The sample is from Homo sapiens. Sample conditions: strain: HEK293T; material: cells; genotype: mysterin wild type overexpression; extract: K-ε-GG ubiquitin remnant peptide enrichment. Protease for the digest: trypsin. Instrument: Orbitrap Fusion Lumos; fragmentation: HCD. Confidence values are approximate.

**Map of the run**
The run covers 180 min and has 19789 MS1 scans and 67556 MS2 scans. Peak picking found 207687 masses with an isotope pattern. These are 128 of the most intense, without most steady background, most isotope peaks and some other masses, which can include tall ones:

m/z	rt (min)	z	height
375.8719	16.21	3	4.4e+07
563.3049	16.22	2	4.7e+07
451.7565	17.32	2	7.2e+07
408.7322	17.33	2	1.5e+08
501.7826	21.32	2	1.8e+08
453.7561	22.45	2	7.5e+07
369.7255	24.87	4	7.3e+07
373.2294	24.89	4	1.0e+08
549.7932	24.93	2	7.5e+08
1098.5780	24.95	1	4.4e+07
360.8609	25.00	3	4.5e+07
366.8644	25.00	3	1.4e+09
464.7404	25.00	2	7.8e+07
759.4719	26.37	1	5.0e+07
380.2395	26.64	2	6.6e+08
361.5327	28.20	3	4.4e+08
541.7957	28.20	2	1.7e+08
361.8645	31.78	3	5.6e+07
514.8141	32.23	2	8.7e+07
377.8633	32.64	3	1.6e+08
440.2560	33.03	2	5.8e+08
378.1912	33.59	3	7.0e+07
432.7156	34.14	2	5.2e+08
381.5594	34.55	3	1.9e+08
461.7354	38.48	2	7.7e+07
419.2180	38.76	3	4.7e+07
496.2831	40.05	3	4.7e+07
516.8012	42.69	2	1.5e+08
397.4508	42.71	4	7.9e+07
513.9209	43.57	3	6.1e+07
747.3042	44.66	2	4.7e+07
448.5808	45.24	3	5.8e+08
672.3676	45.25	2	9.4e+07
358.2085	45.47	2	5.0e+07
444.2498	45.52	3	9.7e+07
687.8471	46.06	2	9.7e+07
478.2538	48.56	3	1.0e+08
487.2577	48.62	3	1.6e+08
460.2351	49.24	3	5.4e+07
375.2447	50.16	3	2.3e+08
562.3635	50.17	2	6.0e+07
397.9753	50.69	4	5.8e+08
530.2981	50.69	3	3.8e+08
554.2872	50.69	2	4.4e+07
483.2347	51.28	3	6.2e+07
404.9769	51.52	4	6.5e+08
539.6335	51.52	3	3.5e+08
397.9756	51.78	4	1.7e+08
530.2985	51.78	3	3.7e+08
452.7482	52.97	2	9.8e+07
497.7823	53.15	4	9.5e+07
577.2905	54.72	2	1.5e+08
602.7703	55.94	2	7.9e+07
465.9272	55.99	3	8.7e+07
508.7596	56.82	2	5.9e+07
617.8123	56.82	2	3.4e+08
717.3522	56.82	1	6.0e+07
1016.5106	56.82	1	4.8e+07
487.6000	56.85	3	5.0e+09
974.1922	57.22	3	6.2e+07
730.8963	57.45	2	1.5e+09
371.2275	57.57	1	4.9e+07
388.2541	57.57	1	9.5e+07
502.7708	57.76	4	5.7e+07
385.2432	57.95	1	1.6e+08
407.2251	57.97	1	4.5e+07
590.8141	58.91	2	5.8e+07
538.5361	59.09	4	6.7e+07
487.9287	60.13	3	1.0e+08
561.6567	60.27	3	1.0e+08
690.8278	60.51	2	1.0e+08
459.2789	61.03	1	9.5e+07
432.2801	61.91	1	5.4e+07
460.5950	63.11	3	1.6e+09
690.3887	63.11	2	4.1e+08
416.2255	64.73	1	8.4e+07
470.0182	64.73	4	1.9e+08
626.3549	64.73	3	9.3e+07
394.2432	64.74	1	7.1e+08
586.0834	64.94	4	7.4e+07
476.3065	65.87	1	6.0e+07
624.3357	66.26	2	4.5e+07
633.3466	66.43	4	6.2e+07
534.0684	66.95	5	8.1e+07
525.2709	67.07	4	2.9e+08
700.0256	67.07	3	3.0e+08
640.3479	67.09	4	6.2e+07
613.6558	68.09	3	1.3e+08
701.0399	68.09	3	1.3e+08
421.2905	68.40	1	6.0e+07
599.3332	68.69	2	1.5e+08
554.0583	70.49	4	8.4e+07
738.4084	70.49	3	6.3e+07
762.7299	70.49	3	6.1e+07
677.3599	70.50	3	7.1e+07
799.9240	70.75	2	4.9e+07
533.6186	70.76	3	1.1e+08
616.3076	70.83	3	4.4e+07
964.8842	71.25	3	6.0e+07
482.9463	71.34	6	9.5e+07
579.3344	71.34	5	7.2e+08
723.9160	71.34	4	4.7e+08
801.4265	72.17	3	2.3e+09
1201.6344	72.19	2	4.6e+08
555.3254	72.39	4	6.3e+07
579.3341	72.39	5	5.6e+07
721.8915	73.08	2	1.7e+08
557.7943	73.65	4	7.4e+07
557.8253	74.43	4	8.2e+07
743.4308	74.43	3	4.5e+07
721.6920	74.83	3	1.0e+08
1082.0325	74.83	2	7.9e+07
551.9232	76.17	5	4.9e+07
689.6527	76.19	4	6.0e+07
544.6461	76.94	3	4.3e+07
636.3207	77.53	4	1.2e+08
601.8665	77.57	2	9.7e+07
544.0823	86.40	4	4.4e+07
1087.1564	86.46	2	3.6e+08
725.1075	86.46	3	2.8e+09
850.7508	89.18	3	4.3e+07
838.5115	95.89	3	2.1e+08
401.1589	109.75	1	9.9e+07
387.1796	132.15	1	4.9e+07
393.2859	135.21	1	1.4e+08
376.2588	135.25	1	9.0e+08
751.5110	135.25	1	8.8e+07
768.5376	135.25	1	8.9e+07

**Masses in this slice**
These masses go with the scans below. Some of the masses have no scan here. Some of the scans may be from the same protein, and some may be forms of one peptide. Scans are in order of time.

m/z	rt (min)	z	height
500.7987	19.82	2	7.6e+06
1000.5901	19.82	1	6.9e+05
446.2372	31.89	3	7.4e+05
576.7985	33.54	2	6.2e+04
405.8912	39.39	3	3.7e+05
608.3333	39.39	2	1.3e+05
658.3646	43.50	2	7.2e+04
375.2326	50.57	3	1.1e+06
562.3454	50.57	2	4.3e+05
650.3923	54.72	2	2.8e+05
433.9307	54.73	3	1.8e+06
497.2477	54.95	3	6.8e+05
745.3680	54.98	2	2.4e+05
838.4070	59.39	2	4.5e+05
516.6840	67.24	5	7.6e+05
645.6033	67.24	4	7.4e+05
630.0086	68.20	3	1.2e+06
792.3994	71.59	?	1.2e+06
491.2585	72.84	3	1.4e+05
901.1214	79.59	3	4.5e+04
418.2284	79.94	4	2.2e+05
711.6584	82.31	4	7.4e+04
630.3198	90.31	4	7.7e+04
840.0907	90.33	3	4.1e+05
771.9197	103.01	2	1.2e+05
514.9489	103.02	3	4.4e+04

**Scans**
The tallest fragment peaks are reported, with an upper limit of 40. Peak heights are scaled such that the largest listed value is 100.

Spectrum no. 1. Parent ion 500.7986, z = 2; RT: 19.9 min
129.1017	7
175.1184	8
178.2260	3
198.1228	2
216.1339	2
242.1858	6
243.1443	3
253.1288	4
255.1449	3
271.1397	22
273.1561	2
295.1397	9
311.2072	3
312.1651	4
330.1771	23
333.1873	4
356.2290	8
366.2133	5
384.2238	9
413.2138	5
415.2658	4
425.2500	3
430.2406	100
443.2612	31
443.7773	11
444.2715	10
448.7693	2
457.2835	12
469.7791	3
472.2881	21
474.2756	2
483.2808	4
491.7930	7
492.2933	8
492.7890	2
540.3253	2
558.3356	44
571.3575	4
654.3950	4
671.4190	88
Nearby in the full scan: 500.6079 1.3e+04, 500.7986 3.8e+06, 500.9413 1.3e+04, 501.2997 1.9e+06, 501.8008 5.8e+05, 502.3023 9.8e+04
Leading candidate: SK[GG]LKPGTR
Estimated probability: 0.99
Fragment annotation:
m/z 175.12: y1
m/z 242.19: int. LK
m/z 312.17: b2-H2O
m/z 330.18: b2
m/z 333.19: y3
m/z 356.23: int. K[GG]L
m/z 384.22: int. KPGT
m/z 413.21: y4-NH3
m/z 415.27: a3
m/z 425.25: b3-H2O
m/z 430.24: y4
m/z 443.26: b3
m/z 448.77: y7-NH3²⁺
m/z 457.28: y7²⁺
m/z 491.79: prec-H2O²⁺
m/z 492.29: prec-H2O²⁺ isotope
m/z 540.33: y5-H2O
m/z 558.34: y5
m/z 571.36: b4
m/z 654.40: y6-NH3
m/z 671.42: y6

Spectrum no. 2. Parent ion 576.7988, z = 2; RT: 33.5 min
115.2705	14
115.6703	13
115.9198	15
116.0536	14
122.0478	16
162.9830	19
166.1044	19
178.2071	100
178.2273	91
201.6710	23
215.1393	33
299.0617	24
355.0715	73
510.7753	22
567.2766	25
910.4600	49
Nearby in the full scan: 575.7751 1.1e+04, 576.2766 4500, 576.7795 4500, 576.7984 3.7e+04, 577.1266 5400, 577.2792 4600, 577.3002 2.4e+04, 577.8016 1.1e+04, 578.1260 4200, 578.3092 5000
Leading candidate: ELTK[GG]QYEK
Estimated probability: 0.60
Fragment annotation:
m/z 215.14: a2
m/z 567.28: y4
m/z 910.46: y6

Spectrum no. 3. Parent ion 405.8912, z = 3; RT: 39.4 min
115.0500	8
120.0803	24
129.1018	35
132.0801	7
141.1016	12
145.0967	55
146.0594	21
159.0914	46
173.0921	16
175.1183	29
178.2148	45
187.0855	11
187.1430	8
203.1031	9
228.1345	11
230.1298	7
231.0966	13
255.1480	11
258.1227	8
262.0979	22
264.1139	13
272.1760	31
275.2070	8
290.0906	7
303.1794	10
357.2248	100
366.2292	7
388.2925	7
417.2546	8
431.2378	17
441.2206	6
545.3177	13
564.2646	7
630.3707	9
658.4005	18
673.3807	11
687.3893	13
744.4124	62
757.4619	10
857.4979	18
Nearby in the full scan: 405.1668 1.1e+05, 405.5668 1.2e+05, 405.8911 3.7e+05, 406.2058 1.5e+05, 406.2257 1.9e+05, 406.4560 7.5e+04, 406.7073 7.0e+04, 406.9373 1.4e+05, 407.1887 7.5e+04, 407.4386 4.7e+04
Leading candidate: TAWIAK[GG]QQR
Estimated probability: 0.99
Fragment annotation:
m/z 145.10: a2
m/z 159.09: Imm-W
m/z 173.09: b2
m/z 175.12: y1
m/z 303.18: y2
m/z 431.24: y3
m/z 673.38: y4
m/z 744.41: y5
m/z 857.50: y6

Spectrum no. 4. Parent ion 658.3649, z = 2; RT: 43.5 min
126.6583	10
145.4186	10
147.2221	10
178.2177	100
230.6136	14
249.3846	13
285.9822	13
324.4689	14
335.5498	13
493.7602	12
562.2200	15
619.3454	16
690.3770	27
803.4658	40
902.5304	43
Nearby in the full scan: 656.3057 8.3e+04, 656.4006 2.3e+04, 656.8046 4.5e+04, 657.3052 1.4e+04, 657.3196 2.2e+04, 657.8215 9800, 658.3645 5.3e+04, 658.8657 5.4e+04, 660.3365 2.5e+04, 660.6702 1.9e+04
Leading candidate: LNADVLK[GG]TAEK
Estimated probability: 0.80
Next best: LNADVLKTAEK[GG] 0.10
Fragment annotation under the best match:
m/z 690.38: y5
m/z 803.47: y6
m/z 902.53: y7

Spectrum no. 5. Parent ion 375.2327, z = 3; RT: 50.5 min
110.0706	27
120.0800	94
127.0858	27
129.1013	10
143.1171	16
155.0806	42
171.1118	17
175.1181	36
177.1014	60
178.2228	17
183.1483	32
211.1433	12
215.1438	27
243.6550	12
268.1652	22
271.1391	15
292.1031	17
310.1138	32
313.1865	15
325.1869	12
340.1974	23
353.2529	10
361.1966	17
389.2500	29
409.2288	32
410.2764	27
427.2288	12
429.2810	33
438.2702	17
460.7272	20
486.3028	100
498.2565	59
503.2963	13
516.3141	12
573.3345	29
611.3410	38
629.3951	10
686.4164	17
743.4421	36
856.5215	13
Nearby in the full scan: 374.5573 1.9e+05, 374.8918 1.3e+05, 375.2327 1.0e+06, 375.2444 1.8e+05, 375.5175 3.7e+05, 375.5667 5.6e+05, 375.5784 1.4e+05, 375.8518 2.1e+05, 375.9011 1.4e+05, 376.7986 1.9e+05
Leading candidate: IGPLGLSPK[GG]K
Estimated probability: 0.99
Fragment annotation:
m/z 129.10: y1-H2O
m/z 143.12: a2
m/z 171.11: b2
m/z 243.66: y3²⁺
m/z 268.17: b3
m/z 325.19: int. GPLG
m/z 389.25: y2
m/z 410.28: a5
m/z 427.23: int. SPK[GG]
m/z 438.27: b5
m/z 486.30: y3
m/z 573.33: y4
m/z 686.42: y5
m/z 743.44: y6
m/z 856.52: y7

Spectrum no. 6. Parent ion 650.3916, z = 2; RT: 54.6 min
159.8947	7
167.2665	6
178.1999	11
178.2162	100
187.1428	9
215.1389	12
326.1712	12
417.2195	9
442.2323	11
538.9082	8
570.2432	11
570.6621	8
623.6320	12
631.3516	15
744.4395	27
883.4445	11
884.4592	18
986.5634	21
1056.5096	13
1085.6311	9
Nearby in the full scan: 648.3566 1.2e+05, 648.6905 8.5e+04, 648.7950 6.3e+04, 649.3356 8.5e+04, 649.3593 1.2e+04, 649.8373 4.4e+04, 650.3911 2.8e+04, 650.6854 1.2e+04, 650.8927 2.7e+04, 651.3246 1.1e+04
Leading candidate: ITVK[GG]LTIQNR
Estimated probability: 0.99
Fragment annotation:
m/z 187.14: a2
m/z 215.14: b2
m/z 417.22: y3
m/z 631.35: y5
m/z 744.44: y6
m/z 986.56: y7
m/z 1085.63: y8

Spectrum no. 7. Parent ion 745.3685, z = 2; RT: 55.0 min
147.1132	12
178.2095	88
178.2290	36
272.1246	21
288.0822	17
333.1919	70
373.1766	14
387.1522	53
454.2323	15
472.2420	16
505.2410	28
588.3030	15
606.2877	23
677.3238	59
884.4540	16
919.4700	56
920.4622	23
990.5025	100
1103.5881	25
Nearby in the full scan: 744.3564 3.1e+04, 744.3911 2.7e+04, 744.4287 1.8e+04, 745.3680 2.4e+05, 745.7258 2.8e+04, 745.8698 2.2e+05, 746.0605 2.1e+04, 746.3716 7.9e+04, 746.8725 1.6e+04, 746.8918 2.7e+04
Leading candidate: VGDDIAK[GG]ATGDWK
Estimated probability: 0.99
Fragment annotation:
m/z 147.11: y1
m/z 272.12: b3
m/z 288.08: int. GDD
m/z 333.19: y2
m/z 387.15: b4
m/z 505.24: y4
m/z 606.29: y5
m/z 677.32: y6
m/z 884.45: b8
m/z 919.47: y7
m/z 990.50: y8
m/z 1103.59: y9

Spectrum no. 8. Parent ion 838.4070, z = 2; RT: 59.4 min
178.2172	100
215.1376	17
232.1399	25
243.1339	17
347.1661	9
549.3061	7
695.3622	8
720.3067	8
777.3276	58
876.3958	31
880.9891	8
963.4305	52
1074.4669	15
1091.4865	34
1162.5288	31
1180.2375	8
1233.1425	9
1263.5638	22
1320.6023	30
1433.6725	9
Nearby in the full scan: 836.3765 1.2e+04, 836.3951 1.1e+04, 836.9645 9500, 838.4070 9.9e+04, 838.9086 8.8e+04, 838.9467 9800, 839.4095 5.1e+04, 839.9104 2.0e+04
Leading candidate: EILGTAQSVGC[Carbamidomethyl]NVDGR
Estimated probability: 0.99
Fragment annotation:
m/z 215.14: a2
m/z 232.14: y2
m/z 243.13: b2
m/z 347.17: y3
m/z 695.36: b7-H2O
m/z 720.31: y6
m/z 777.33: y7
m/z 876.40: y8
m/z 963.43: y9
m/z 1074.47: y10-NH3
m/z 1091.49: y10
m/z 1162.53: y11
m/z 1263.56: y12
m/z 1320.60: y13
m/z 1433.67: y14

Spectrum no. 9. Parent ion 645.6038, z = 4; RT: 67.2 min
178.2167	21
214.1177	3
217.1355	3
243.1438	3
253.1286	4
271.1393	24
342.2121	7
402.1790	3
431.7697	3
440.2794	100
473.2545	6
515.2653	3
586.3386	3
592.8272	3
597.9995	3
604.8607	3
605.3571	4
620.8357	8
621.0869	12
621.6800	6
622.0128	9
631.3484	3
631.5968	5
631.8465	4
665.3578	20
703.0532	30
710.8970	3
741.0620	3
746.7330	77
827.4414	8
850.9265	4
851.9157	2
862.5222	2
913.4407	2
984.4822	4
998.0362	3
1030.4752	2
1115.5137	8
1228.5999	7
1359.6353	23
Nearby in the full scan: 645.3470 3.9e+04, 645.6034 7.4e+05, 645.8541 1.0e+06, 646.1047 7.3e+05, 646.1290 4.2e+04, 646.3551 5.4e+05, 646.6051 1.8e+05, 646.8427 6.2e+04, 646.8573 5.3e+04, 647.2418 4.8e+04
Leading candidate: VK[GG]MIMATNRPDTLDPALLRPGR
Estimated probability: 0.90
Fragment annotation:
m/z 342.21: b2
m/z 431.77: y8-NH3²⁺
m/z 440.28: y8²⁺
m/z 473.25: b3
m/z 586.34: b4
m/z 598.00: y16³⁺
m/z 604.86: y11²⁺
m/z 605.36: y11²⁺ isotope
m/z 620.84: y21⁴⁺
m/z 621.09: y21⁴⁺ isotope
m/z 621.68: y17³⁺
m/z 622.01: y17³⁺ isotope
m/z 665.36: y18³⁺
m/z 703.05: y19³⁺
m/z 710.90: y13²⁺
m/z 746.73: y20³⁺
m/z 827.44: y21³⁺
m/z 850.93: b14²⁺
m/z 862.52: y8-NH3

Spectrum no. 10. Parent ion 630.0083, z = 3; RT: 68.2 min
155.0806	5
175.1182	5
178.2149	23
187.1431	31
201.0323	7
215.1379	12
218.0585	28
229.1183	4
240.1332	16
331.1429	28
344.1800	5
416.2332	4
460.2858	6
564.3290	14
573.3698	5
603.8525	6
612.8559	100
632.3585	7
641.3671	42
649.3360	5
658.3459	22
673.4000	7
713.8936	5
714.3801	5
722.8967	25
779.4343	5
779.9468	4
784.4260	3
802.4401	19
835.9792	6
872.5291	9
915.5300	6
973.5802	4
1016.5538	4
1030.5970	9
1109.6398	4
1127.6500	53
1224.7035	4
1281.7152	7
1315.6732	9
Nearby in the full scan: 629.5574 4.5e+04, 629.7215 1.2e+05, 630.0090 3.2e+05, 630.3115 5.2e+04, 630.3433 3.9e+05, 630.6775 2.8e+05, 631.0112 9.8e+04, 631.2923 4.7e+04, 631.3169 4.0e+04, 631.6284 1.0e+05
Leading candidate: GC[Carbamidomethyl]LLYGPPGTGK[GG]TLLAR
Estimated probability: 0.98
Fragment annotation:
m/z 155.08: int. GP
m/z 175.12: y1
m/z 187.14: int. TL-CO
m/z 215.14: int. TL
m/z 218.06: b2
m/z 331.14: b3
m/z 564.33: y10²⁺
m/z 573.37: y5
m/z 603.85: y11-H2O²⁺
m/z 612.86: y11²⁺
m/z 632.36: y12-H2O²⁺
m/z 641.37: y12²⁺
m/z 713.89: y13-H2O²⁺
m/z 714.38: y13-NH3²⁺
m/z 722.90: y13²⁺
m/z 779.43: y14²⁺
m/z 835.98: y15²⁺
m/z 872.53: y7
m/z 973.58: y8
m/z 1030.60: y9
m/z 1109.64: y10-H2O
m/z 1127.65: y10
m/z 1224.70: y11
m/z 1281.72: y12

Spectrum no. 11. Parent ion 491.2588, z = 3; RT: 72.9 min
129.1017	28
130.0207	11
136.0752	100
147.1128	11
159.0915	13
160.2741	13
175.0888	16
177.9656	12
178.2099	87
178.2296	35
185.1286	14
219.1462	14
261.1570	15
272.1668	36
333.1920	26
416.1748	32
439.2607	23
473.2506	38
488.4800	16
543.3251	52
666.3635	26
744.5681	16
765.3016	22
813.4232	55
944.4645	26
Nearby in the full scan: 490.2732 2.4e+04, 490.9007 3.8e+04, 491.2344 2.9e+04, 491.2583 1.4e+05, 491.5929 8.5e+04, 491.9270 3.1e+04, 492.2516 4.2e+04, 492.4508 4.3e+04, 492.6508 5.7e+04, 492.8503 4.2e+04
Leading candidate: ETLLAMFK[GG]YNK
Estimated probability: 0.99
Fragment annotation:
m/z 129.10: y1-H2O
m/z 136.08: Imm-Y
m/z 147.11: y1
m/z 261.16: y2
m/z 439.26: b4-H2O
m/z 666.36: y4
m/z 813.42: y5
m/z 944.46: y6

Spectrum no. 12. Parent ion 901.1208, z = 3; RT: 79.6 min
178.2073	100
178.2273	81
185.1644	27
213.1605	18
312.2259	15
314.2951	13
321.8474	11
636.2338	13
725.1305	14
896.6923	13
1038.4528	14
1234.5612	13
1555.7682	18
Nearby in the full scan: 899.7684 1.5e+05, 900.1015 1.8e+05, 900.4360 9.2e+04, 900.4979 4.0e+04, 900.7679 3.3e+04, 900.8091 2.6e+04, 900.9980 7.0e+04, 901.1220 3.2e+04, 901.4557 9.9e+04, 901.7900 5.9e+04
Leading candidate: IVVLGDGASGK[GG]TSLTTC[Carbamidomethyl]FAQETFGK
Estimated probability: 0.50
Next best: IVVLGDGASGKTSLTTC[Carbamidomethyl]FAQETFGK[GG] 0.10
Fragment annotation under the best match:
m/z 185.16: a2
m/z 213.16: b2
m/z 312.23: b3

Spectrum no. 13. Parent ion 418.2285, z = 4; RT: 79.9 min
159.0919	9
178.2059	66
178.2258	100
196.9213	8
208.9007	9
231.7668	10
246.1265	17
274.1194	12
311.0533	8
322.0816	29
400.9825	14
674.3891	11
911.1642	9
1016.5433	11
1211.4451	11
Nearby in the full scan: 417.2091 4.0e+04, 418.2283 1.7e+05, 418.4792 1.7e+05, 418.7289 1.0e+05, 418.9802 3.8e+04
Leading candidate: C[Carbamidomethyl]LMK[GG]VLHIDLWK
Estimated probability: 0.60
Fragment annotation:
m/z 159.09: Imm-W
m/z 246.13: a2
m/z 274.12: b2
m/z 674.39: y5

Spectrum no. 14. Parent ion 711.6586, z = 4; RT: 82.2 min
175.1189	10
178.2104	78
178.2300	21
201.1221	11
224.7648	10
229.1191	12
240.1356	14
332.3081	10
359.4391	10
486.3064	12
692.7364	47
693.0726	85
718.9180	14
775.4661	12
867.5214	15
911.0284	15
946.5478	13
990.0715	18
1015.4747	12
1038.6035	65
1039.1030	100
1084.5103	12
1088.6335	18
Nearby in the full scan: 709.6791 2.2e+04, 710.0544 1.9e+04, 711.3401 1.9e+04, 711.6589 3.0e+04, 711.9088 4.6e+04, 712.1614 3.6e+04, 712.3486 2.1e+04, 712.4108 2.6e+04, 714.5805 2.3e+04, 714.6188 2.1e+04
Leading candidate: QAQIEVVPSASALIIK[GG]ALKEPPRDR
Estimated probability: 0.50
Next best: QAQIEVVPSASALIIKALK[GG]EPPRDR 0.40
Fragment annotation under the best match:
m/z 175.12: y1
m/z 692.74: y18³⁺
m/z 693.07: y18³⁺ isotope
m/z 718.92: y11²⁺
m/z 775.47: y12²⁺
m/z 867.52: y14²⁺
m/z 911.03: y15²⁺
m/z 946.55: y16²⁺
m/z 990.07: y17²⁺
m/z 1038.60: y18²⁺
m/z 1039.10: y18²⁺ isotope

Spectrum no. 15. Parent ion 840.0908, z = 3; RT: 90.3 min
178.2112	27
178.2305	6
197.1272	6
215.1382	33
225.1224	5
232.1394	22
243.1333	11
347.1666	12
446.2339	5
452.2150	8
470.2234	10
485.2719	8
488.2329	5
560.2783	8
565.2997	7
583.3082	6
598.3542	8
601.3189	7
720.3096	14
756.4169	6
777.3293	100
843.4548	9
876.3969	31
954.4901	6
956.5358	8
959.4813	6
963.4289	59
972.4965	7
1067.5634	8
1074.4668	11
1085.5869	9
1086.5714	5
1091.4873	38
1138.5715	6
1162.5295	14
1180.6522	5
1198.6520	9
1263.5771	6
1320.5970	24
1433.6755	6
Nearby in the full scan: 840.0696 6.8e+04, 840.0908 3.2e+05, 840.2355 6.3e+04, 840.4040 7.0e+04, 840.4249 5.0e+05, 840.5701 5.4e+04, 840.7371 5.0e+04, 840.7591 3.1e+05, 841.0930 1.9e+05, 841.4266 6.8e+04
Relative to scan 8, the neutral mass is about 842.45 Da heavier. Recurring here: scan 8's y7, y8, y9, y10, y11, y12, y13 and y14.
Leading candidate: ELSGTIK[GG]EILGTAQSVGC[Carbamidomethyl]NVDGR
Estimated probability: 0.99
Fragment annotation:
m/z 215.14: a2
m/z 225.12: b2-H2O
m/z 232.14: y2
m/z 243.13: b2
m/z 347.17: y3
m/z 446.23: y4
m/z 470.22: b5-H2O
m/z 485.27: int. IK[GG]E
m/z 488.23: b5
m/z 560.28: y5
m/z 583.31: b6-H2O
m/z 598.35: int. IK[GG]EI
m/z 601.32: b6
m/z 720.31: y6
m/z 777.33: y7
m/z 843.45: b7
m/z 876.40: y8
m/z 954.49: b8-H2O
m/z 959.48: y17²⁺
m/z 963.43: y9
m/z 972.50: b8
m/z 1067.56: b9-H2O
m/z 1074.47: y10-NH3
m/z 1085.59: b9
m/z 1091.49: y10
m/z 1138.57: y21²⁺
m/z 1162.53: y11
m/z 1180.65: b10-H2O
m/z 1198.65: b10
m/z 1263.58: y12
m/z 1320.60: y13
m/z 1433.68: y14

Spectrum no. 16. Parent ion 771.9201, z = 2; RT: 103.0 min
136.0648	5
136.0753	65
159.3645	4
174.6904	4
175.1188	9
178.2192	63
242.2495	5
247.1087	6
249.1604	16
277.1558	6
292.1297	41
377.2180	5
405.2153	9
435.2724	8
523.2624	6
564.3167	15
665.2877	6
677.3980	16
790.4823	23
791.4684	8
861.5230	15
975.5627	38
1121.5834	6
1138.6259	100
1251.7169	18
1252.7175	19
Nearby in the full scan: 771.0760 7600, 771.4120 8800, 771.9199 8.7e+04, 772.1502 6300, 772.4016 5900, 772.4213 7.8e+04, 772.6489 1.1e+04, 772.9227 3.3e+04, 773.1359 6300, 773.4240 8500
Leading candidate: GAYIYNALIEFIR
Estimated probability: 0.99
Fragment annotation:
m/z 136.08: Imm-Y
m/z 175.12: y1
m/z 249.16: int. YI-CO
m/z 277.16: int. YI
m/z 292.13: b3
m/z 377.22: a4
m/z 405.22: b4
m/z 435.27: y3
m/z 564.32: y4
m/z 665.29: b6-NH3
m/z 677.40: y5
m/z 790.48: y6
m/z 861.52: y7
m/z 975.56: y8
m/z 1138.63: y9
m/z 1251.72: y10
m/z 1252.72: y10 isotope

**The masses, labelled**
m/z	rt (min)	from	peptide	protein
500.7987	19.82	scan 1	SK[GG]LKPGTR	PSMC6
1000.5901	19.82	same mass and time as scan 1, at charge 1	SK[GG]LKPGTR	PSMC6
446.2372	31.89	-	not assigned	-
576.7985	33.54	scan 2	ELTK[GG]QYEK (uncertain)	PSMC6, if the peptide is right
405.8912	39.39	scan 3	TAWIAK[GG]QQR	GAPVD1
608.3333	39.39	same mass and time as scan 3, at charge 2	TAWIAK[GG]QQR	GAPVD1
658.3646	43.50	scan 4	LNADVLK[GG]TAEK (site uncertain)	GAPVD1
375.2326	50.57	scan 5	IGPLGLSPK[GG]K	RPL12
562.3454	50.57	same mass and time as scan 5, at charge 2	IGPLGLSPK[GG]K	RPL12
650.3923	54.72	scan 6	ITVK[GG]LTIQNR	RPL12
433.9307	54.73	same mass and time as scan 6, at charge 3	ITVK[GG]LTIQNR	RPL12
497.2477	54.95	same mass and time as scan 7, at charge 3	VGDDIAK[GG]ATGDWK	RPL12
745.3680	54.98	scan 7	VGDDIAK[GG]ATGDWK	RPL12
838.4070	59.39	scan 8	EILGTAQSVGC[Carbamidomethyl]NVDGR	RPL12
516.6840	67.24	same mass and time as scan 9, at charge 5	VK[GG]MIMATNRPDTLDPALLRPGR	PSMC6
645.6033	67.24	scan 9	VK[GG]MIMATNRPDTLDPALLRPGR	PSMC6
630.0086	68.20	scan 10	GC[Carbamidomethyl]LLYGPPGTGK[GG]TLLAR	PSMC6
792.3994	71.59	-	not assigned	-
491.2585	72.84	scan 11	ETLLAMFK[GG]YNK	TARS1
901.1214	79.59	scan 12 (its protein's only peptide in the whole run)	IVVLGDGASGK[GG]TSLTTC[Carbamidomethyl]FAQETFGK (only a guess)	RAB28, if the peptide is right (rests on one peptide)
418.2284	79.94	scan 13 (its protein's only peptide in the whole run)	C[Carbamidomethyl]LMK[GG]VLHIDLWK (uncertain)	CSTF3, if the peptide is right (rests on one peptide)
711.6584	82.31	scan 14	QAQIEVVPSASALIIK[GG]ALKEPPRDR (site uncertain)	RPL12
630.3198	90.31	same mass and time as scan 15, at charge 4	ELSGTIK[GG]EILGTAQSVGC[Carbamidomethyl]NVDGR	RPL12
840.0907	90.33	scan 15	ELSGTIK[GG]EILGTAQSVGC[Carbamidomethyl]NVDGR	RPL12
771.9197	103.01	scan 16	GAYIYNALIEFIR	TARS1
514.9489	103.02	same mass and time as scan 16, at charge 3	GAYIYNALIEFIR	TARS1

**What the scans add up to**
- Scans 1, 9 and 10: 3 peptides of 26S proteasome regulatory subunit 10B (PSMC6, P62333). These scans cover residues 90-97, 169-185 and 273-294 of its 389 residues. Scan 2 may belong here too.
- Scans 3 and 4: 2 peptides of GTPase-activating protein and VPS9 domain-containing protein 1 (GAPVD1, Q14C86). These scans cover residues 30-40 and 44-52 of its 1478 residues.
- Scans 5, 6, 7, 8, 14 and 15: 6 peptides of Large ribosomal subunit protein uL11 (RPL12, P30050). These scans cover residues 32-54, 58-92 and 124-146 of its 165 residues.
- Scans 11 and 16: 2 peptides of Threonine--tRNA ligase 1, cytoplasmic (TARS1, P26639). These scans cover residues 224-234 and 349-361 of its 723 residues.